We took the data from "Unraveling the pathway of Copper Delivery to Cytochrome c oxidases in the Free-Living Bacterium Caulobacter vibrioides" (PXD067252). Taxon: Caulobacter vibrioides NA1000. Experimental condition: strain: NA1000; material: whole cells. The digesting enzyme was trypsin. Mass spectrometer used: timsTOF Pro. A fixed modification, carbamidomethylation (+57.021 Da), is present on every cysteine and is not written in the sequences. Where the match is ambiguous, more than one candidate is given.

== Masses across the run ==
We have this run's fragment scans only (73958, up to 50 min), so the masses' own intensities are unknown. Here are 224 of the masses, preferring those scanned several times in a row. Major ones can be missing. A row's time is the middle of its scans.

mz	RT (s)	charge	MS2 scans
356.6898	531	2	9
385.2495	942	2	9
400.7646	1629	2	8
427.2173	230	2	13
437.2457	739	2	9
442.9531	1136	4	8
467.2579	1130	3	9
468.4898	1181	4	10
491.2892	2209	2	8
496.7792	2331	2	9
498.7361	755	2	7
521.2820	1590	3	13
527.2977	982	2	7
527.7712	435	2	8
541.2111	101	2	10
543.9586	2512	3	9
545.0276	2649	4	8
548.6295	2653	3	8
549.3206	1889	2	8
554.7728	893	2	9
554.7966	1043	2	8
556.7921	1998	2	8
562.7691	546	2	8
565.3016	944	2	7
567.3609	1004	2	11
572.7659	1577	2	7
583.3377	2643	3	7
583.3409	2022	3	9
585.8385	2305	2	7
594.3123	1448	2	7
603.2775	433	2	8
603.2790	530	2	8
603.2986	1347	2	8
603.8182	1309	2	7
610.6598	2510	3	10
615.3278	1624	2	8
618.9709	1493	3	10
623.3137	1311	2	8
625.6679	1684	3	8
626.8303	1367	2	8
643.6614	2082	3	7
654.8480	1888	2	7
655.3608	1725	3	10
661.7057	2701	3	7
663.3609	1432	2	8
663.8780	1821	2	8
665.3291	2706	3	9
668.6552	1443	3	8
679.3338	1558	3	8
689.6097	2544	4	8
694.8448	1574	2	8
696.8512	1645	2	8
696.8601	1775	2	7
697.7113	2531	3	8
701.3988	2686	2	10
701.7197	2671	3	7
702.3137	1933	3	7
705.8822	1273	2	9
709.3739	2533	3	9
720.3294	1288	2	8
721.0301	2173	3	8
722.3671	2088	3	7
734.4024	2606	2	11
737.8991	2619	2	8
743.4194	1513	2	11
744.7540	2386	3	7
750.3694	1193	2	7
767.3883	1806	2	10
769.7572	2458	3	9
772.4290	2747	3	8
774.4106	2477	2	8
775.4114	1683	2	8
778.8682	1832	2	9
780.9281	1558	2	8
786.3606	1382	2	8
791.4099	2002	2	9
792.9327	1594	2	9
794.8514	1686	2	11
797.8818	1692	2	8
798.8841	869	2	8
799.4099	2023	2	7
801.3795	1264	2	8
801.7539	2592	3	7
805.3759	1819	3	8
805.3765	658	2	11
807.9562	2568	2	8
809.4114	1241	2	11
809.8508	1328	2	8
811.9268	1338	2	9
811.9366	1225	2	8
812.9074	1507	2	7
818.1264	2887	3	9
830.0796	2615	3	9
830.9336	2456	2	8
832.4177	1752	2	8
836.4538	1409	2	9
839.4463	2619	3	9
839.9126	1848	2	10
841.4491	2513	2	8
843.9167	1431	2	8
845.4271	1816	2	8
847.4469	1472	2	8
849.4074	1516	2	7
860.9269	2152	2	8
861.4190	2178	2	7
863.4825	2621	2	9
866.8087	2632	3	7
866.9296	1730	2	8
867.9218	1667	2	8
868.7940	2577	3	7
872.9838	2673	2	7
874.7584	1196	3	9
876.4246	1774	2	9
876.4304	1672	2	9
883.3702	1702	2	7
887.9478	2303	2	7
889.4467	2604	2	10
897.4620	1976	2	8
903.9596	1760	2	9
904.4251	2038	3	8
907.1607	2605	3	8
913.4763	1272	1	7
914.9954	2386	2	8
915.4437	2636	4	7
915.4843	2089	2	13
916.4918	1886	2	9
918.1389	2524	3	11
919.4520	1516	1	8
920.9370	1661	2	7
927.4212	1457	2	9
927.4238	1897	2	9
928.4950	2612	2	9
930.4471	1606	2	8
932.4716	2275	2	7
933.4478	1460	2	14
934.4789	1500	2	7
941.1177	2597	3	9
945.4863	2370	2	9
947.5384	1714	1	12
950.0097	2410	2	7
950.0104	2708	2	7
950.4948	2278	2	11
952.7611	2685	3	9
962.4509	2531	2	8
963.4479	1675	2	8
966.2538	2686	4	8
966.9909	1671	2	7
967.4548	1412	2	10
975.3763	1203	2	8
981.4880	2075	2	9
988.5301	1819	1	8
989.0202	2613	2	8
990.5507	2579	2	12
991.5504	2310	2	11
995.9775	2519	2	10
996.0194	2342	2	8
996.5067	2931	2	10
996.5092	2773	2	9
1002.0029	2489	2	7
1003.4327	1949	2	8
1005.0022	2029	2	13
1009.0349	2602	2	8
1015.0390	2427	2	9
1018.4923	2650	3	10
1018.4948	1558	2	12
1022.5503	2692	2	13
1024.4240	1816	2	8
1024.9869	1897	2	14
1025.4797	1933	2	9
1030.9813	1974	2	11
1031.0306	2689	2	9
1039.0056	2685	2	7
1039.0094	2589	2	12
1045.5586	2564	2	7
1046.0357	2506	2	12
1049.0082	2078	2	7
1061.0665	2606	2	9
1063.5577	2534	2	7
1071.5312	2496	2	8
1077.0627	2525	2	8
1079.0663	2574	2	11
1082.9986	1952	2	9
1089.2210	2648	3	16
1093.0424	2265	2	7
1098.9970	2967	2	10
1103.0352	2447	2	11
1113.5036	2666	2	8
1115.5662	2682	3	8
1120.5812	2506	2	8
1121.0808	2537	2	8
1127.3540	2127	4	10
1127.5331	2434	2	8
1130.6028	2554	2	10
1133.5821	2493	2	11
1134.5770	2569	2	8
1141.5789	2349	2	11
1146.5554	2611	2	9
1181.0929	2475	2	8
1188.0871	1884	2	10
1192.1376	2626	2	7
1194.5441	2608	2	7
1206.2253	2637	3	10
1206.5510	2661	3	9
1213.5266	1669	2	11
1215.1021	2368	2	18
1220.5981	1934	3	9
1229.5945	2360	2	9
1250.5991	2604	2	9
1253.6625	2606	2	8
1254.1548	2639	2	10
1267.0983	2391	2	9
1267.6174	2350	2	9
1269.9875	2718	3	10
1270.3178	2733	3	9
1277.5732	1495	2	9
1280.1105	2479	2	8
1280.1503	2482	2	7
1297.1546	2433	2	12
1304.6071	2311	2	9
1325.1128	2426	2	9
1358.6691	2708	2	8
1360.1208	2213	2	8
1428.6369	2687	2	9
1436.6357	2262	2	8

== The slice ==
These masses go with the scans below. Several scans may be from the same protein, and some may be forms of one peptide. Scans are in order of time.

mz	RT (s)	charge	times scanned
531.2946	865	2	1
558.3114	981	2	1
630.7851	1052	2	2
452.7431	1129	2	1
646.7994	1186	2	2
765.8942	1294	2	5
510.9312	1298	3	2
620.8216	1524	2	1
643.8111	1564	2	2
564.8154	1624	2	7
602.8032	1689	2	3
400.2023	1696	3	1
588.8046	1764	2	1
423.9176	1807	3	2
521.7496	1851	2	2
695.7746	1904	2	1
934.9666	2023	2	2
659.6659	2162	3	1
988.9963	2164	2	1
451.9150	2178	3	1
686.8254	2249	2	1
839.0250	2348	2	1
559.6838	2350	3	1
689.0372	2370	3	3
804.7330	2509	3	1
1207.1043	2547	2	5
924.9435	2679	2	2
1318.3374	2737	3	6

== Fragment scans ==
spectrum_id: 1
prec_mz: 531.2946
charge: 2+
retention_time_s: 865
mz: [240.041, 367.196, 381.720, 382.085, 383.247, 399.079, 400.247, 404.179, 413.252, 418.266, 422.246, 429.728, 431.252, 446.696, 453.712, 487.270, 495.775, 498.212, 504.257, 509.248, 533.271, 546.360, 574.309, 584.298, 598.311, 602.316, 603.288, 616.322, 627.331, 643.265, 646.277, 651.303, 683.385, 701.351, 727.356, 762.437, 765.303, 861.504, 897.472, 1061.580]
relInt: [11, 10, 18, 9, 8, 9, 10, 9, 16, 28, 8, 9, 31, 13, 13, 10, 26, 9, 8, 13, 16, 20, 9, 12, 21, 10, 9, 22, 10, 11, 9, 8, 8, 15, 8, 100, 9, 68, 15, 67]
Identified fragments: 418.266 y4, 546.360 y5 +K, 762.437 y7 +TD, 381.720 y7++, 861.504 y8 +V, 431.252 y8++, 495.775 y9++ +E, 701.351 b7, 422.246 y8-H2O++, 487.270 y9-NH3++, 498.212 b5-H2O, 897.472 b9-H2O, 1061.580 p
Likeliest peptide: AEVTDKGTLK 99%
Source protein: Carboxymuconolactone decarboxylase family protein (CCNA_03192, A0A0H3CCL5)

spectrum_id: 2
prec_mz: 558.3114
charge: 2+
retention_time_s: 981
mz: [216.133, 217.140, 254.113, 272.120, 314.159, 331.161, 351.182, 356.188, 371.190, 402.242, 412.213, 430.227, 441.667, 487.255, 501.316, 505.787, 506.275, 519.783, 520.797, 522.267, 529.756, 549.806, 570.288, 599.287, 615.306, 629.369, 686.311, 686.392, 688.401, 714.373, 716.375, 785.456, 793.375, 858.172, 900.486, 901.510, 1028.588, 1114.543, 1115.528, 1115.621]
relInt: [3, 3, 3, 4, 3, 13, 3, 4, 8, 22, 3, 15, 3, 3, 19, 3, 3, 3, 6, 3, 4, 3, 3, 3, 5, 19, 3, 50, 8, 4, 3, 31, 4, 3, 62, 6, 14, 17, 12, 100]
Identified fragments: 402.242 y4, 501.316 y5 +V, 629.369 y6 +Q, 686.392 y7 +G, 785.456 y8 +V, 900.486 y9 +D, 1028.588 y10 +K, 216.133 b2 +SK, 331.161 b3 +D, 430.227 b4 +V, 487.255 b5 +G, 615.306 b6 +Q, 714.373 b7 +V, 505.787 y10-H2O++, 506.275 y10-NH3++, 412.213 b4-H2O, 356.188 int. GQVA
Likeliest peptide: SKDVGQVAVGR 99%
Source protein: L-lysine/L-arginine carboxypeptidase (CCNA_02754, A0A0H3CAM5)

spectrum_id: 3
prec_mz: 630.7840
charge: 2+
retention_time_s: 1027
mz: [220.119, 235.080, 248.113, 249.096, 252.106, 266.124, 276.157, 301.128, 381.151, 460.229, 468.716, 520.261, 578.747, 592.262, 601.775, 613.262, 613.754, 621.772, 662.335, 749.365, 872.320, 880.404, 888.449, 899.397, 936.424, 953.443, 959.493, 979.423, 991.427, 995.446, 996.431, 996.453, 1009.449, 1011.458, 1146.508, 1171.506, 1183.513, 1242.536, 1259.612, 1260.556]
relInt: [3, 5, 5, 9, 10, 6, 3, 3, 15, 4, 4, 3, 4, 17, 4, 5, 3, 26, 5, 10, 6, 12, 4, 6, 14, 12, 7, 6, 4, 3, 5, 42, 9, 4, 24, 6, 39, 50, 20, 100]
Identified fragments: 276.157 y2 +EK, 662.335 y6, 749.365 y7 +S, 880.404 y8 +M, 1009.449 y9 +E, 1146.508 y10 +H, 252.106 b2 +NH, 381.151 b3 +E, 872.320 b8, 991.427 y9-H2O, 235.080 b2-NH3, 621.772 p-H2O++, 1260.556 p
Likeliest peptide: NHEMSASDIEK 90%
Source protein: dTDP-glucose 4,6-dehydratase (CCNA_01439, A0A0H3C7C2)

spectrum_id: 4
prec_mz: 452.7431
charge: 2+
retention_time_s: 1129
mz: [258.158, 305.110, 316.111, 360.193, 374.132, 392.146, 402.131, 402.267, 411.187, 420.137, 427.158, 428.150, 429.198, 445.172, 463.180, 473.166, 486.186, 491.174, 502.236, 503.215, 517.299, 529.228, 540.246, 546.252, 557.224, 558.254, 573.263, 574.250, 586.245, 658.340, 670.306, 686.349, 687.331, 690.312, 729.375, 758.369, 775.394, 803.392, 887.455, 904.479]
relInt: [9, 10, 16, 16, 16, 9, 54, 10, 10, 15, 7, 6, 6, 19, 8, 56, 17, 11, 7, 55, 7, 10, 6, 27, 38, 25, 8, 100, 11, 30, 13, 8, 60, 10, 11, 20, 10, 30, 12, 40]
Identified fragments: 402.267 y4, 517.299 y5 +D, 503.215 b4, 574.250 b5 +A, 758.369 b7 +AL, 360.193 a3, 546.252 a5, 904.479 p
Likeliest peptide: [+42.0106]-MLTDAALK 95%
Source protein: Integrase (B7Z12_18130, A0A258CUT4)

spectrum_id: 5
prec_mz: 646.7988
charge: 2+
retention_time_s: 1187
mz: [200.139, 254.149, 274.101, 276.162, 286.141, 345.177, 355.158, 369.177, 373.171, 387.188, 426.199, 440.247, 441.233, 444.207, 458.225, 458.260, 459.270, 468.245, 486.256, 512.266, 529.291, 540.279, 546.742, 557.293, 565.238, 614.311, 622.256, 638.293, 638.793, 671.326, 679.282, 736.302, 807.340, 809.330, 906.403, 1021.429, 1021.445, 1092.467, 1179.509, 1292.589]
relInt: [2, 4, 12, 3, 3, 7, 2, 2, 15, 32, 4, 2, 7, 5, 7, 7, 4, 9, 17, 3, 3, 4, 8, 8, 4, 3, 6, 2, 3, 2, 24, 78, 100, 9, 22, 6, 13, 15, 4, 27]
Identified fragments: 276.162 y2 +TR, 565.238 y4 +CE, 622.256 y5 +G, 679.282 y6 +G, 736.302 y7 +G, 807.340 y8 +A, 906.403 y9 +V, 1021.429 y10 +D, 1092.467 y11 +A, 546.742 y11++, 1179.509 y12 +S, 387.188 b4, 486.256 b5 +V, 557.293 b6 +A, 614.311 b7 +G, 671.326 b8 +G, 254.149 b3-H2O, 369.177 b4-H2O, 468.245 b5-H2O, 458.260 a5, 638.293 p-NH3++, 1292.589 p, 274.101 int. SAD, 286.141 int. ADV, 373.171 int. SADV, 638.793 p-NH3++ 13C
Likeliest peptide: LSADVAGGGCETR 99%
Source protein: Uncharacterized protein (CCNA_00243, A0A0H3C442)

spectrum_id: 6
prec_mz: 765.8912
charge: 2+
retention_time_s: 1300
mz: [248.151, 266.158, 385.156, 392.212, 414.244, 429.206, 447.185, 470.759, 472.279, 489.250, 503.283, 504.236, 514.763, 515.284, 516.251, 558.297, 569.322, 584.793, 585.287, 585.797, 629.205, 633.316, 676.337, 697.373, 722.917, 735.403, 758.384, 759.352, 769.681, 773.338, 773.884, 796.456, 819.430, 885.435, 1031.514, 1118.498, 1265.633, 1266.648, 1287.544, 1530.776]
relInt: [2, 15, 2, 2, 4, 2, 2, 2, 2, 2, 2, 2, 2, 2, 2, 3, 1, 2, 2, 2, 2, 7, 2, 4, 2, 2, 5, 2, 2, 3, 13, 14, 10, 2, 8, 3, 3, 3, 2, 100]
Identified fragments: 819.430 y7, 1031.514 y9 +PD, 584.793 y10++ +H, 1265.633 y11 +P, 633.316 y11++, 697.373 y12++ +K, 266.158 b2 +HK, 429.206 y4-NH3, 248.151 b2-H2O, 1530.776 p, 1266.648 y11 13C
Likeliest peptide: HKPHPDPYLEAAR 90%
Source protein: Phosphatase/phosphohexomutase family protein (CCNA_02181, A0A0H3C8E9)

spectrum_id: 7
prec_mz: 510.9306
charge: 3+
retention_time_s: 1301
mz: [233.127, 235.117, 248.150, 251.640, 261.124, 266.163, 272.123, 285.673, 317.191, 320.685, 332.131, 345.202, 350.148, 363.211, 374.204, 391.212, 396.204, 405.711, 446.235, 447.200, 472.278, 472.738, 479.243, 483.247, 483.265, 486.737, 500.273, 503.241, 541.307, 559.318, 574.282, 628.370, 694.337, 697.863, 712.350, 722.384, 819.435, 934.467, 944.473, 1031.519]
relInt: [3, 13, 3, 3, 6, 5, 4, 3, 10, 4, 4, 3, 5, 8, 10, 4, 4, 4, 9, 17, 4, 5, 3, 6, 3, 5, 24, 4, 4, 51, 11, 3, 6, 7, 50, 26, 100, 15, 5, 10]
The same neutral mass as scan 6, at another charge and at about the same time. The peaks in common include that scan's b2, y7 and y9.
Identified fragments: 317.191 y3 +AAR, 446.235 y4 +E, 559.318 y5 +L, 722.384 y6 +Y, 819.435 y7 +P, 934.467 y8 +D, 1031.519 y9 +P, 266.163 b2 +HK, 363.211 b3 +P, 500.273 b4 +H, 712.350 b6 +PD, 486.737 b8++ +PY, 541.307 y5-H2O, 248.150 b2-H2O, 345.202 b3-H2O, 483.247 b4-NH3, 694.337 b6-H2O, 396.204 b7-H2O++, 472.278 a4, 233.127 int. PY-CO, 235.117 int. PH, 261.124 int. PY, 272.123 int. EAA, 350.148 int. HPD, 374.204 int. PYL, 447.200 int. PHPD, 574.282 int. PYLEA
Likeliest peptide: HKPHPDPYLEAAR 99%
Source protein: Phosphatase/phosphohexomutase family protein (CCNA_02181, A0A0H3C8E9)

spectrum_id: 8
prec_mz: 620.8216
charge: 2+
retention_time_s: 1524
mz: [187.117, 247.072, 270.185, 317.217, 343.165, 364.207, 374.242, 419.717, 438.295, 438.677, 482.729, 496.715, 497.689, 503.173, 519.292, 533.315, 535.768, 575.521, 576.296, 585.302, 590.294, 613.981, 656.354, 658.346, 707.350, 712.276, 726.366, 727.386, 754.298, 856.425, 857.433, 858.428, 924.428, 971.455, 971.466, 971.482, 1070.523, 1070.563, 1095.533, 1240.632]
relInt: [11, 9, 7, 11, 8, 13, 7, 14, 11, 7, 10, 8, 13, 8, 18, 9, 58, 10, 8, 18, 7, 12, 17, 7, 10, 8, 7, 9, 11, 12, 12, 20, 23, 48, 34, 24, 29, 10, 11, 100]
Identified fragments: 317.217 y3 +GIK, 519.292 y5 +MA, 656.354 y6 +H, 727.386 y7 +A, 364.207 y7++, 856.425 y8 +E, 971.466 y9 +D, 1070.523 y10 +V, 535.768 y10++, 585.302 y11++ +V, 270.185 b3 +AVV, 924.428 b9, 419.717 y8-H2O++, 576.296 y11-H2O++, 1240.632 p, 857.433 y8 13C
Likeliest peptide: AVVDEAHMAGIK 99%
Source protein: L-lysine/L-arginine carboxypeptidase (CCNA_02754, A0A0H3CAM5)

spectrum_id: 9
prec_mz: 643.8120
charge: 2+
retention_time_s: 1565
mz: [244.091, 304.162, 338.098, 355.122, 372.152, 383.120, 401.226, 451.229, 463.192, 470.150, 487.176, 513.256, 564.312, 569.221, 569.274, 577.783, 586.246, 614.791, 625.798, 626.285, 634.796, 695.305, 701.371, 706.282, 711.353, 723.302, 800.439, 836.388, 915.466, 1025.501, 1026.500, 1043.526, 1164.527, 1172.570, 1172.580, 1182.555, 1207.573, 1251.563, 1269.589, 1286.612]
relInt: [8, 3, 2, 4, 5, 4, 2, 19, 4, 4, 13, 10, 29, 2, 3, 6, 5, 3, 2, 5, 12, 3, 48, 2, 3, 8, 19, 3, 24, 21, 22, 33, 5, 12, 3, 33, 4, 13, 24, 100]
Identified fragments: 304.162 y2 +ER, 451.229 y3 +F, 564.312 y4 +L, 701.371 y5 +H, 800.439 y6 +V, 915.466 y7 +D, 1043.526 y8 +Q, 1172.570 y9 +E, 244.091 b2 +NE, 372.152 b3 +Q, 487.176 b4 +D, 586.246 b5 +V, 723.302 b6 +H, 836.388 b7 +L, 1025.501 y8-H2O, 1026.500 y8-NH3, 513.256 y8-H2O++, 577.783 y9-H2O++, 355.122 b3-NH3, 470.150 b4-NH3, 569.221 b5-NH3, 706.282 b6-NH3, 695.305 a6, 634.796 p-H2O++, 1286.612 p
Likeliest peptide: NEQDVHLFER 99%
Source protein: ATP-dependent protease subunit (CCNA_01522, A0A0H3C7K1)

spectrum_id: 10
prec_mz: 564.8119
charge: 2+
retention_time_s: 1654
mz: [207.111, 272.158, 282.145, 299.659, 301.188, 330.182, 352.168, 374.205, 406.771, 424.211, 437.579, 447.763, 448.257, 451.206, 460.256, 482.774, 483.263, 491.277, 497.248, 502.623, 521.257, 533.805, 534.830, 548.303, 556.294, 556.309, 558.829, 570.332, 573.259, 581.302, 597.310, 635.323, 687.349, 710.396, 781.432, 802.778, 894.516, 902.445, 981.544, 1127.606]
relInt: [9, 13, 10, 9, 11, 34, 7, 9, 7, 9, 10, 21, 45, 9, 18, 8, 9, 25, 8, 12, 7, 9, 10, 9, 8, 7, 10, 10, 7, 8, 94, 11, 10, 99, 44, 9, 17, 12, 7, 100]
Identified fragments: 460.256 y6, 597.310 y7 +H, 710.396 y8 +L, 781.432 y9 +A, 894.516 y10 +L, 447.763 y10++, 981.544 y11 +S, 491.277 y11++, 330.182 b3-H2O, 207.111 a2, 556.294 p-NH3++
Likeliest peptide: FSLALHGGAGAK 99%
Source protein: Isoaspartyl peptidase (CCNA_00096, A0A0H3C578)

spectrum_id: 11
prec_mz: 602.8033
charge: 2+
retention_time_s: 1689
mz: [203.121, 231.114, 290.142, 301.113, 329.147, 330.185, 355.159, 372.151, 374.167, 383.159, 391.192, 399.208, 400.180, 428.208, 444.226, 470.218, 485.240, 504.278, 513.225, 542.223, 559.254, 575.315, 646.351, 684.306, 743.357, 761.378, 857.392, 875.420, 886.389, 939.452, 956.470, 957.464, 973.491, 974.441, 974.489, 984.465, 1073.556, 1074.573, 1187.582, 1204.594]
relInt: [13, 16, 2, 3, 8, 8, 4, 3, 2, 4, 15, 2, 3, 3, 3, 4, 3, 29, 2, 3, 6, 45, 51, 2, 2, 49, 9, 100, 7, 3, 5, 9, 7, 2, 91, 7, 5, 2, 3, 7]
Identified fragments: 290.142 y2 +DR, 391.192 y3 +T, 504.278 y4 +L, 575.315 y5 +A, 646.351 y6 +A, 761.378 y7 +D, 875.420 y8 +N, 974.489 y9 +V, 1073.556 y10 +V, 231.114 b2 +MV, 330.185 b3 +V, 444.226 b4 +N, 559.254 b5 +D, 374.167 y3-NH3, 956.470 y9-H2O, 957.464 y9-NH3, 542.223 b5-NH3, 684.306 b7-NH3, 203.121 a2, 1204.594 p, 301.113 int. NDA, 329.147 int. VND, 372.151 int. NDAA, 400.180 int. VNDA
Likeliest peptide: MVVNDAALTDR 99%
Source protein: N-acyl-L-amino acid amidohydrolase (CCNA_02900, A0A0H3CBR1)

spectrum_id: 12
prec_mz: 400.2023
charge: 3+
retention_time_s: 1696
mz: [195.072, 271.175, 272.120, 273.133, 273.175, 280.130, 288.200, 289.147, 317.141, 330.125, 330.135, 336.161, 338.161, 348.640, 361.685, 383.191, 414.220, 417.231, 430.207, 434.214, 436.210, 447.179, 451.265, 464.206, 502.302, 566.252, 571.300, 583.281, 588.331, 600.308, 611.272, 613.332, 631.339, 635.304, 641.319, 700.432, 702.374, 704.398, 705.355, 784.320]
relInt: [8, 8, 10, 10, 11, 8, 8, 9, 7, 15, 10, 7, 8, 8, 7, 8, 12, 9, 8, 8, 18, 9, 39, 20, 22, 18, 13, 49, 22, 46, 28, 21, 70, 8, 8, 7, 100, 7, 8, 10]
Identified fragments: 288.200 y2 +IR, 451.265 y3 +Y, 588.331 y4 +H, 317.141 b2 +RC, 464.206 b3 +F, 611.272 b4 +F, 271.175 y2-NH3, 571.300 y4-NH3, 447.179 b3-NH3, 289.147 a2, 436.210 a3, 583.281 a4
Likeliest peptide: RCFFHYIR 99%
Source protein: ATP-dependent protease subunit (CCNA_01522, A0A0H3C7K1)

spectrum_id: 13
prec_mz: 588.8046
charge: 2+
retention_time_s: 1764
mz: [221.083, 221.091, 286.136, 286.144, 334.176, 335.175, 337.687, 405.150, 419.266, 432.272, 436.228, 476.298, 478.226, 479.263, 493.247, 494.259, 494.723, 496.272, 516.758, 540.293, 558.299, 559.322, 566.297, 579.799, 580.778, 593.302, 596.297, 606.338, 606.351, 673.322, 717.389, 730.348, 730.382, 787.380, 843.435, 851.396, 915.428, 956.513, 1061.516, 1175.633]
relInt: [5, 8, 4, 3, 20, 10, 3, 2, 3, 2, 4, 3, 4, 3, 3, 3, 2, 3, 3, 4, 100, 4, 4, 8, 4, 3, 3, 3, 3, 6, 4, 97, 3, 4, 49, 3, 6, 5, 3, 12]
Identified fragments: 558.299 y5, 673.322 y6 +D, 730.348 y7 +G, 843.435 y8 +L, 956.513 y9 +I, 221.091 b2 +GY, 334.176 b3 +I, 540.293 y5-H2O, 579.799 p-H2O++
Likeliest peptide: GYILGDPTQGR 99%
Source protein: Photosystem II stability/assembly factor-like protein (CCNA_00534, A0A0H3C720)

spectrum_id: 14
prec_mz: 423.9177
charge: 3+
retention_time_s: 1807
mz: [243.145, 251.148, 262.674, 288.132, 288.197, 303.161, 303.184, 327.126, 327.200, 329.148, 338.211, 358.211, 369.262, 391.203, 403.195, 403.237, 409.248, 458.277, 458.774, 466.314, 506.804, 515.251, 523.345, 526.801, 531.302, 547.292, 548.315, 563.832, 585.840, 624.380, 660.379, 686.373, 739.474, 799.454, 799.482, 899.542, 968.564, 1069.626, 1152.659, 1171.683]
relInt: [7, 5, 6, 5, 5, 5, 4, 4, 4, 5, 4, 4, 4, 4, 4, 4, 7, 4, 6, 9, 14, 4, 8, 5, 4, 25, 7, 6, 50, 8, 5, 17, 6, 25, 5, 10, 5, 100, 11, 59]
Identified fragments: 303.184 y2 +QR, 547.292 y4 +PF, 458.277 y7++ +VLR, 506.804 y8++ +P, 1069.626 y9 +G, 585.840 y10++ +T, 548.315 b10++, 686.373 y5-NH3, 799.454 y6-NH3, 526.801 y9-NH3++, 1152.659 y10-H2O, 369.262 int. VLR, 466.314 int. PVLR
Likeliest peptide: VTGPVLRPFQR 99%
Source protein: YGGT family membrane protein (CCNA_03736, A0A0H3CCC2)

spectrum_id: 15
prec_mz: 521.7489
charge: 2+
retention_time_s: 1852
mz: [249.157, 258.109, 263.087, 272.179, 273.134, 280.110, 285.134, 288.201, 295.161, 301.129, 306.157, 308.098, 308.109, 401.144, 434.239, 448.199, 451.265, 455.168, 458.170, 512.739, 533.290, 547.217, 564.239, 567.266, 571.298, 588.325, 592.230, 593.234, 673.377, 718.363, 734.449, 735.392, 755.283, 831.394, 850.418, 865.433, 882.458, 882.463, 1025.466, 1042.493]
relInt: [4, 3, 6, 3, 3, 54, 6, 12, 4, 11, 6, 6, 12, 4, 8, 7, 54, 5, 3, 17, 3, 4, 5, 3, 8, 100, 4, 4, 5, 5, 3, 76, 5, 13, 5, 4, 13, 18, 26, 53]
Compared with scan 12, this peptide measures about 156.10 Da lighter. The peaks in common include that scan's y2, y3 and y4. Shifted by that mass: scan 12's b3 to 308.109 (b2 here), b4 to 455.168 (b3 here).
Identified fragments: 288.201 y2 +IR, 451.265 y3 +Y, 588.325 y4 +H, 735.392 y5 +F, 882.463 y6 +F, 308.109 b2 +CF, 455.168 b3 +F, 592.230 b4 +H, 755.283 b5 +Y, 434.239 y3-NH3, 571.298 y4-NH3, 718.363 y5-NH3, 865.433 y6-NH3, 280.110 a2, 564.239 a4, 512.739 p-H2O++, 1042.493 p, 273.134 int. HY-CO, 285.134 int. FH, 301.129 int. HY, 448.199 int. FHY
Likeliest peptide: CFFHYIR 99%
Source protein: ATP-dependent protease subunit (CCNA_01522, A0A0H3C7K1)

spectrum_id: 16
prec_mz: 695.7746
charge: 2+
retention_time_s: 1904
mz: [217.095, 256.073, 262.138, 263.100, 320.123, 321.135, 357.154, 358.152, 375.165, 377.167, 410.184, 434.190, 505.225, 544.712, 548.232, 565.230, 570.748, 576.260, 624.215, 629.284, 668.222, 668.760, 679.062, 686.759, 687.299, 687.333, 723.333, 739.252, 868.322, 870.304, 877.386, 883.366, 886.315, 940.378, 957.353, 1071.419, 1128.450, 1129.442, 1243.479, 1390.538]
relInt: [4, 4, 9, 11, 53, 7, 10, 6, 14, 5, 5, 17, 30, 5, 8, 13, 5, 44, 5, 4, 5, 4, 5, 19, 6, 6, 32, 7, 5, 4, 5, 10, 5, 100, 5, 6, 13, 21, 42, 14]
Identified fragments: 262.138 y2 +DK, 377.167 y3 +D, 434.190 y4 +G, 505.225 y5 +A, 576.260 y6 +A, 723.333 y7 +F, 883.366 y8 +C, 940.378 y9 +G, 1071.419 y10 +M, 1128.450 y11 +G, 1243.479 y12 +D, 263.100 b2 +FD, 320.123 b3 +G, 668.222 b6 +MGC, 886.315 b8 +FA, 957.353 b9 +A, 868.322 b8-H2O, 686.759 p-H2O++, 1390.538 p
Likeliest peptide: FDGMGCFAAGDDK 99%
Source protein: dTDP-glucose 4,6-dehydratase (CCNA_01439, A0A0H3C7C2)

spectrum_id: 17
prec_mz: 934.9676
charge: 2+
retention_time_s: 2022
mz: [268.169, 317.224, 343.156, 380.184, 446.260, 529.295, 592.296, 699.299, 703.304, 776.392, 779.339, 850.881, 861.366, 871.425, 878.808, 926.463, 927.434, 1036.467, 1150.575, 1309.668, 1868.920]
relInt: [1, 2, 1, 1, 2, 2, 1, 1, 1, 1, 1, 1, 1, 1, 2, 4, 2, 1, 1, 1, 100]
Identified fragments: 317.224 y3 +GIK, 446.260 y4 +E, 592.296 y11++, 343.156 b4, 871.425 y8-NH3, 926.463 p-NH3++, 1868.920 p
Likeliest peptide: AGVDTIEHASLVDDEGIK 60%; anything else 40%
Source protein: L-lysine/L-arginine carboxypeptidase (CCNA_02754, A0A0H3CAM5), if the peptide is right

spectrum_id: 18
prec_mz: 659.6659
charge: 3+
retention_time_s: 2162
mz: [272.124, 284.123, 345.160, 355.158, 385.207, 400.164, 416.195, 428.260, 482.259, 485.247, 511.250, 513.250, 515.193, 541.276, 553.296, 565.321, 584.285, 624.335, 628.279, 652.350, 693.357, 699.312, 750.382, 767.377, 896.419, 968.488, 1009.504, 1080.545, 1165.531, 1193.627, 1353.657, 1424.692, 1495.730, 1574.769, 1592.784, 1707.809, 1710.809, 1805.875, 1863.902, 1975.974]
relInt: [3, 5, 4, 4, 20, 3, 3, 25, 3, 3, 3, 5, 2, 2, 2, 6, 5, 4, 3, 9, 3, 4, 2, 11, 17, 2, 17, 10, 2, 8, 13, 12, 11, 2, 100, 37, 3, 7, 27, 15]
Identified fragments: 428.260 y4, 565.321 y5 +H, 652.350 y6 +S, 767.377 y7 +D, 896.419 y8 +E, 1009.504 y9 +L, 1080.545 y10 +A, 1193.627 y11 +L, 1353.657 y12 +C, 1424.692 y13 +A, 1495.730 y14 +A, 1592.784 y15 +P, 1707.809 y16 +D, 1863.902 y18 +GV, 385.207 b4, 482.259 b5 +P, 553.296 b6 +A, 624.335 b7 +A, 968.488 b10 +CLA, 1574.769 y15-H2O, 272.124 int. GVD, 284.123 int. DPA, 345.160 int. ACL, 355.158 int. DPAA, 400.164 int. PAAC, 416.195 int. AACL, 513.250 int. PAACL, 584.285 int. PAACLA
Likeliest peptide: IGVDPAACLALEDSHPGVR 99%
Source protein: Phosphatase/phosphohexomutase family protein (CCNA_02181, A0A0H3C8E9)

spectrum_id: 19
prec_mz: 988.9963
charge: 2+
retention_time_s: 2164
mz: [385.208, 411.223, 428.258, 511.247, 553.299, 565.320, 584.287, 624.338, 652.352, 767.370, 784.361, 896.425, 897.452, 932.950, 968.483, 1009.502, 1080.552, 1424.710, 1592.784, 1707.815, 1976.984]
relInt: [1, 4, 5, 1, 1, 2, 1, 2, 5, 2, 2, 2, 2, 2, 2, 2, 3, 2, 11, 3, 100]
Same neutral mass as scan 18, at another charge and at about the same time. Shared peaks include scan 18's y6, y7, y8, y9, y10, y13, y15 and y16.
Identified fragments: 428.258 y4, 565.320 y5 +H, 652.352 y6 +S, 767.370 y7 +D, 896.425 y8 +E, 1009.502 y9 +L, 1080.552 y10 +A, 1424.710 y13 +ACL, 1592.784 y15 +PA, 1707.815 y16 +D, 385.208 b4, 553.299 b6 +PA, 624.338 b7 +A, 784.361 b8 +C, 897.452 b9 +L, 968.483 b10 +A, 1976.984 p, 584.287 int. PAACLA
Likeliest peptide: IGVDPAACLALEDSHPGVR 99%
Source protein: Phosphatase/phosphohexomutase family protein (CCNA_02181, A0A0H3C8E9)

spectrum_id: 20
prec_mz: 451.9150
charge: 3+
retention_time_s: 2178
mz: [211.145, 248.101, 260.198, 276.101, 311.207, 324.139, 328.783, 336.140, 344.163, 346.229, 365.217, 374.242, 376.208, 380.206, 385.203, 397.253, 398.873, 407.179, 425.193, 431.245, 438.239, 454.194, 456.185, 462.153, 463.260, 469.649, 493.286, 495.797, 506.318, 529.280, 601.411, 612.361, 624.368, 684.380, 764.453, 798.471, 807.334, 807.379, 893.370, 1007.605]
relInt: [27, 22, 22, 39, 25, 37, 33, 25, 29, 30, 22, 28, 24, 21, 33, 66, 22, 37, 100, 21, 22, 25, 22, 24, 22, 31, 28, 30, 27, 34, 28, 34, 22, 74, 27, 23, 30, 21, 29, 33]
Identified fragments: 260.198 y2 +IK, 397.253 y3 +H, 684.380 y5 +TW, 1007.605 y8 +PLI, 276.101 b3 +AM[+15.9949]G, 495.797 y8-NH3++, 425.193 int. TWH
Likeliest peptide: AM[+15.9949]GAPLITWHIK 90%
Source protein: ATP-dependent protease subunit (CCNA_01522, A0A0H3C7K1)

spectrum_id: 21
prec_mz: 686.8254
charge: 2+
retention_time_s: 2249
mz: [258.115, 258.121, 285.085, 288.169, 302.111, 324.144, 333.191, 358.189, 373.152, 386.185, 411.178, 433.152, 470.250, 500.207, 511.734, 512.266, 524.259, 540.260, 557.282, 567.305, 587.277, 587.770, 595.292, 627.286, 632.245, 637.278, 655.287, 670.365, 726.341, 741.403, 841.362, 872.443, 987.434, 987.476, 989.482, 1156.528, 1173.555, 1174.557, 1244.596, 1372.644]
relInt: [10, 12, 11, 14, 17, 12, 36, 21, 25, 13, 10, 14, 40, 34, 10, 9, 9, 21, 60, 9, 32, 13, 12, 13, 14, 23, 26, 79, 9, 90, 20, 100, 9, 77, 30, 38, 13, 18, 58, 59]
Identified fragments: 333.191 y2 +WK, 470.250 y3 +H, 557.282 y4 +S, 670.365 y5 +L, 741.403 y6 +A, 872.443 y7 +M, 987.476 y8 +D, 1173.555 y9 +W, 587.277 y9++, 1244.596 y10 +A, 386.185 b4, 632.245 b6 +DM, 540.260 y4-NH3, 1156.528 y9-NH3, 358.189 a4, 1372.644 p, 258.121 int. AW, 302.111 int. WD, 324.144 int. HW, 373.152 int. AWD, 411.178 int. SHW, 433.152 int. WDM, 524.259 int. LSHW, 1174.557 y9 13C
Likeliest peptide: GAAWDMALSHWK 99%
Source protein: 3-isopropylmalate dehydratase large subunit (leuC, B8GY66)

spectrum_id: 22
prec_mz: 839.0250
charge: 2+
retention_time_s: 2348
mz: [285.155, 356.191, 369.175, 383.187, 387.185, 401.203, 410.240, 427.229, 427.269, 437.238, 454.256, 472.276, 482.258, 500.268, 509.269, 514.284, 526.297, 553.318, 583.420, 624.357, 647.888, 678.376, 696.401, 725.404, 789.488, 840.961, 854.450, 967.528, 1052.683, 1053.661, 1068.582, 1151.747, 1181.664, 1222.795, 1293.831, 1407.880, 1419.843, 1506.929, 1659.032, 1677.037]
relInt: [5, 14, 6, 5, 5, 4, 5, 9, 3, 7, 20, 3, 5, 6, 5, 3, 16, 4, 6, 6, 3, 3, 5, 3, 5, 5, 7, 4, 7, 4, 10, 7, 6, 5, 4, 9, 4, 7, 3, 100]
Identified fragments: 583.420 y5, 1052.683 y9, 1151.747 y10 +V, 1222.795 y11 +A, 1293.831 y12 +A, 1407.880 y13 +N, 1506.929 y14 +V, 789.488 y15++ +A, 526.297 b6, 696.401 b8 +VA, 509.269 b6-NH3, 1677.037 p, 285.155 int. AVN, 356.191 int. AVNA
Likeliest peptide: VAVNAAVALERPLLIK 99%
Source protein: ATP-dependent protease subunit (CCNA_01522, A0A0H3C7K1)

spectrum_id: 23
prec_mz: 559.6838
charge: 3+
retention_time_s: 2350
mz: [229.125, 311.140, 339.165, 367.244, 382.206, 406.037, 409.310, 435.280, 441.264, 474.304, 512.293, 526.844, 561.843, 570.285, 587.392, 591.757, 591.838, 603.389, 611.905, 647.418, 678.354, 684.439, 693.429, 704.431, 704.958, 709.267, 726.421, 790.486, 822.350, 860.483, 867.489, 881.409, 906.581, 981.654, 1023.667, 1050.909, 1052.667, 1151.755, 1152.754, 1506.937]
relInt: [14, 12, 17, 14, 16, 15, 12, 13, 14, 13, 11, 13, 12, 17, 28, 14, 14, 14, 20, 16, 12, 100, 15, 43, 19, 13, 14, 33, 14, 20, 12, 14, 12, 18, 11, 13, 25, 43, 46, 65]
Same neutral mass as scan 22, in a different charge state and at about the same time. Recurring here: scan 22's y9, y10 and y14.
Identified fragments: 981.654 y8, 1052.667 y9 +A, 526.844 y9++, 1151.755 y10 +V, 611.905 y11++ +A, 647.418 y12++ +A, 704.431 y13++ +N, 1506.937 y14 +V, 603.389 y11-NH3++, 367.244 int. RPL, 1152.754 y10 13C
Likeliest peptide: VAVNAAVALERPLLIK 90%
Source protein: ATP-dependent protease subunit (CCNA_01522, A0A0H3C7K1)

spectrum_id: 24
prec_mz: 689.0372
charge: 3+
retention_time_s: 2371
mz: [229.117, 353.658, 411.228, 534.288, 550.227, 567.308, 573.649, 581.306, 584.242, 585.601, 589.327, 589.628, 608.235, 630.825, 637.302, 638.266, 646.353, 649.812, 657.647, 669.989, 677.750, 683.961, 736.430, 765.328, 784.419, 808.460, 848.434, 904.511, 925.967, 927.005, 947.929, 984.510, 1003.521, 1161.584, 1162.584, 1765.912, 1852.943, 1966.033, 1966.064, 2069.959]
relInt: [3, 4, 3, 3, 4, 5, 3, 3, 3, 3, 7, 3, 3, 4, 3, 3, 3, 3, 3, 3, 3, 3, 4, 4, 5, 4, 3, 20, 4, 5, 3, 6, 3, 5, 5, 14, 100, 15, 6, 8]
Identified fragments: 736.430 y6, 904.511 y8 +PA, 534.288 y9++ +Y, 1765.912 y15, 1852.943 y16 +S, 1966.033 y17 +I, 1161.584 b10, 581.306 b10++, 229.117 int. LD, 550.227 int. DRDY, 1162.584 b10 13C
Likeliest peptide: VISAQLDRDYPALEALYK 90%
Source protein: N-acyl-L-amino acid amidohydrolase (CCNA_02900, A0A0H3CBR1)

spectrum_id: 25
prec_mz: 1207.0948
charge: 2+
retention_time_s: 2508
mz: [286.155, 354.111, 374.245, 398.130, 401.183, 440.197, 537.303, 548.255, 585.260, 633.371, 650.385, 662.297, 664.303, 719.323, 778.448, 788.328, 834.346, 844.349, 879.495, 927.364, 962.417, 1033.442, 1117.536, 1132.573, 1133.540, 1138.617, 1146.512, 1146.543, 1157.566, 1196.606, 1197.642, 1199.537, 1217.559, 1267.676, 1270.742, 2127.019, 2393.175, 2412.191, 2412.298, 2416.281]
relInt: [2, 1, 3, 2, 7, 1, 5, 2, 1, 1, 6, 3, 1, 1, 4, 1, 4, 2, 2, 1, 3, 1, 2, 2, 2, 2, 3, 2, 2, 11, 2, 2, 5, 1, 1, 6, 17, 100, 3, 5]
Identified fragments: 374.245 y3 +NLK, 537.303 y4 +Y, 650.385 y5 +L, 778.448 y6 +Q, 879.495 y7 +T, 1138.617 y10 +GTT, 2127.019 y21, 286.155 b2 +VW, 401.183 b3 +D, 548.255 b4 +F, 662.297 b5 +N, 719.323 b6 +G, 834.346 b7 +D, 962.417 b9 +GA, 1033.442 b10 +A, 1146.512 b11 +L, 1217.559 b12 +A, 633.371 y5-NH3, 1199.537 b12-H2O, 2412.191 p
Likeliest peptide: VWDFNGDGAALAGGTTTQLYNLK isolated at M+1 99%
Source protein: dTDP-glucose 4,6-dehydratase (CCNA_01439, A0A0H3C7C2)

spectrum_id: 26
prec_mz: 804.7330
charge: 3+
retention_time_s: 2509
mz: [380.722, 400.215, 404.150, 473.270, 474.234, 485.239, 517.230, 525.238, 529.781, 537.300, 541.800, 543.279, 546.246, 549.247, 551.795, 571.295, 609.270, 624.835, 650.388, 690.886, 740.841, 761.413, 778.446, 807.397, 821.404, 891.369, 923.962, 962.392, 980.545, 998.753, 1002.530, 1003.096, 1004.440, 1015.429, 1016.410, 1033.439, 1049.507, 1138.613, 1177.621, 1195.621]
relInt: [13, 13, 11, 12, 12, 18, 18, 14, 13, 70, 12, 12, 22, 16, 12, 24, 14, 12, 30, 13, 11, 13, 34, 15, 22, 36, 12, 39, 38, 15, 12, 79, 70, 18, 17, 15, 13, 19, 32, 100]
Identified fragments: 537.300 y4, 650.388 y5 +L, 778.446 y6 +Q, 980.545 y8 +TT, 1138.613 y10 +GT, 1195.621 y11 +G, 761.413 y15++, 891.369 b8, 962.392 b9 +A, 1033.439 b10 +A, 1177.621 y11-H2O, 624.835 y12-H2O++, 923.962 y19-H2O++, 1015.429 b10-H2O, 1016.410 b10-NH3
Likeliest peptide: VWDFNGDGAALAGGTTTQLYNLK 90%
Source protein: dTDP-glucose 4,6-dehydratase (CCNA_01439, A0A0H3C7C2)

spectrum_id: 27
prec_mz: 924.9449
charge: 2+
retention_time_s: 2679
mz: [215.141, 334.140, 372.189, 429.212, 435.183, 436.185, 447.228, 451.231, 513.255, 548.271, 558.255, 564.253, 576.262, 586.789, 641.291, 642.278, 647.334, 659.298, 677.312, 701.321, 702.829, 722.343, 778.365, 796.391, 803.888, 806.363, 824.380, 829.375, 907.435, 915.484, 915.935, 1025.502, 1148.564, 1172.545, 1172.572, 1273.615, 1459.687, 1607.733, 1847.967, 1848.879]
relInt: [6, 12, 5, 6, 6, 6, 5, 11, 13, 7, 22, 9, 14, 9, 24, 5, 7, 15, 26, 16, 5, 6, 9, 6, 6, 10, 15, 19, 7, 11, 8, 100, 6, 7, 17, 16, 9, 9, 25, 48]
Identified fragments: 451.231 y3 +FER, 701.321 y5 +SY, 829.375 y6 +Q, 1025.502 y8 +PV, 513.255 y8++, 1172.572 y9 +F, 586.789 y9++, 1273.615 y10 +T, 1459.687 y12 +GE, 803.888 y13++ +F, 447.228 b4, 576.262 b5 +E, 677.312 b6 +T, 824.380 b7 +F, 1148.564 b10 +PVQ, 372.189 b3-H2O, 429.212 b4-H2O, 558.255 b5-H2O, 659.298 b6-H2O, 806.363 b7-H2O, 215.141 a2, 548.271 a5, 796.391 a7, 915.935 p-H2O++, 1848.879 p, 334.140 int. FGE, 435.183 int. FGET
Likeliest peptide: ELFGETFPVQSYFER 99%
Source protein: Phosphatase/phosphohexomutase family protein (CCNA_02181, A0A0H3C8E9)

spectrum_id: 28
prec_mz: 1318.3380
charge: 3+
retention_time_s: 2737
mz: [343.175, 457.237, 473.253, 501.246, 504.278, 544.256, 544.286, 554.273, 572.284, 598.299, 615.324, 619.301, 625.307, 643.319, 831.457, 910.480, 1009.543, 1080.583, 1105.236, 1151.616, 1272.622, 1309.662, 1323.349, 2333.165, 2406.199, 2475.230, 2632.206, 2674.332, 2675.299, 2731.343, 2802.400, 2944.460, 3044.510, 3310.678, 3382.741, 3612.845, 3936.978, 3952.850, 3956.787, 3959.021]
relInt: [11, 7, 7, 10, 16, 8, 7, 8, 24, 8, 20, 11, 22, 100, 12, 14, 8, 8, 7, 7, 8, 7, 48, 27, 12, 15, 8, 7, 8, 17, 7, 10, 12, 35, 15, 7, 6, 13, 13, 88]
Identified fragments: 504.278 y5, 619.301 y6 +D, 831.457 y8 +LV, 2333.165 y22, 2475.230 y24 +AA, 2674.332 y27 +GAA, 2731.343 y28 +G, 2802.400 y29 +A, 2944.460 y31 +AA, 3310.678 y35, 343.175 b3 +WGV, 501.246 b5 +SA, 572.284 b6 +A, 643.319 b7 +A, 910.480 b10 +PVA, 1009.543 b11 +V, 1080.583 b12 +A, 1151.616 b13 +A, 554.273 b6-H2O, 625.307 b7-H2O, 473.253 a5, 544.286 a6, 615.324 a7
Likeliest peptide: WGVSAAAPVAVAAAGGAAAAPAEAAEEQTEFTVVLVDGGDKK 90%

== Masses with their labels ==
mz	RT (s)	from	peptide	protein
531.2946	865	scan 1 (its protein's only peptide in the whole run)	AEVTDKGTLK	Carboxymuconolactone decarboxylase family protein (A0A0H3CCL5) (rests on one peptide)
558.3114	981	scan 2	SKDVGQVAVGR	L-lysine/L-arginine carboxypeptidase (A0A0H3CAM5)
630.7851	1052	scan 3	NHEMSASDIEK	dTDP-glucose 4,6-dehydratase (A0A0H3C7C2)
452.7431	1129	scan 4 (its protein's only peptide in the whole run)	[+42.0106]-MLTDAALK	Integrase (A0A258CUT4) (rests on one peptide)
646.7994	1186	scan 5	LSADVAGGGCETR	Uncharacterized protein (A0A0H3C442)
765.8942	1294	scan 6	HKPHPDPYLEAAR	Phosphatase/phosphohexomutase family protein (A0A0H3C8E9)
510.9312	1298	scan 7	HKPHPDPYLEAAR	Phosphatase/phosphohexomutase family protein (A0A0H3C8E9)
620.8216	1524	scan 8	AVVDEAHMAGIK	L-lysine/L-arginine carboxypeptidase (A0A0H3CAM5)
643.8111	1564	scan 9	NEQDVHLFER	ATP-dependent protease subunit (A0A0H3C7K1)
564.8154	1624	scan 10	FSLALHGGAGAK	Isoaspartyl peptidase (A0A0H3C578)
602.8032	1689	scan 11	MVVNDAALTDR	N-acyl-L-amino acid amidohydrolase (A0A0H3CBR1)
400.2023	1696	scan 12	RCFFHYIR	ATP-dependent protease subunit (A0A0H3C7K1)
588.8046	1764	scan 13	GYILGDPTQGR	Photosystem II stability/assembly factor-like protein (A0A0H3C720)
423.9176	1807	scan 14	VTGPVLRPFQR	YGGT family membrane protein (A0A0H3CCC2)
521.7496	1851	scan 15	CFFHYIR	ATP-dependent protease subunit (A0A0H3C7K1)
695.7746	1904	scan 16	FDGMGCFAAGDDK	dTDP-glucose 4,6-dehydratase (A0A0H3C7C2)
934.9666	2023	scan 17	AGVDTIEHASLVDDEGIK (uncertain)	L-lysine/L-arginine carboxypeptidase (A0A0H3CAM5), if the peptide is right
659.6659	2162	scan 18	IGVDPAACLALEDSHPGVR	Phosphatase/phosphohexomutase family protein (A0A0H3C8E9)
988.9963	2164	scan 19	IGVDPAACLALEDSHPGVR	Phosphatase/phosphohexomutase family protein (A0A0H3C8E9)
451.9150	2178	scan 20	AM[+15.9949]GAPLITWHIK	ATP-dependent protease subunit (A0A0H3C7K1)
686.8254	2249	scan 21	GAAWDMALSHWK	leuC
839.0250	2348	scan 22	VAVNAAVALERPLLIK	ATP-dependent protease subunit (A0A0H3C7K1)
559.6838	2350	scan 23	VAVNAAVALERPLLIK	ATP-dependent protease subunit (A0A0H3C7K1)
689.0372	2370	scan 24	VISAQLDRDYPALEALYK	N-acyl-L-amino acid amidohydrolase (A0A0H3CBR1)
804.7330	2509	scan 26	VWDFNGDGAALAGGTTTQLYNLK	dTDP-glucose 4,6-dehydratase (A0A0H3C7C2)
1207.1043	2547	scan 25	VWDFNGDGAALAGGTTTQLYNLK isolated at M+1	dTDP-glucose 4,6-dehydratase (A0A0H3C7C2)
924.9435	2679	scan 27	ELFGETFPVQSYFER	Phosphatase/phosphohexomutase family protein (A0A0H3C8E9)
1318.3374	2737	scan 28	WGVSAAAPVAVAAAGGAAAAPAEAAEEQTEFTVVLVDGGDKK	-

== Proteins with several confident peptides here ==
- Scans 2 and 8: 2 peptides of L-lysine/L-arginine carboxypeptidase (CCNA_02754, A0A0H3CAM5). These scans cover residues 240-251 and 388-398 of its 432 residues. Scan 17 may belong here too.
- Scans 3, 16, 25 and 26: 3 peptides of dTDP-glucose 4,6-dehydratase (CCNA_01439, A0A0H3C7C2). These scans cover residues 81-93, 99-109 and 127-149 of its 466 residues.
- Scans 6, 7, 18, 19 and 27: 3 peptides of Phosphatase/phosphohexomutase family protein (CCNA_02181, A0A0H3C8E9). These scans cover residues 62-76, 145-157 and 159-177 of its 221 residues.
- Scans 9, 12, 15, 20, 22 and 23: 5 peptides of ATP-dependent protease subunit (CCNA_01522, A0A0H3C7K1). These scans cover residues 19-34, 51-62, 173-180 and 264-273 of its 289 residues.
- Scans 11 and 24: 2 peptides of N-acyl-L-amino acid amidohydrolase (CCNA_02900, A0A0H3CBR1). These scans cover residues 31-48 and 336-346 of its 437 residues.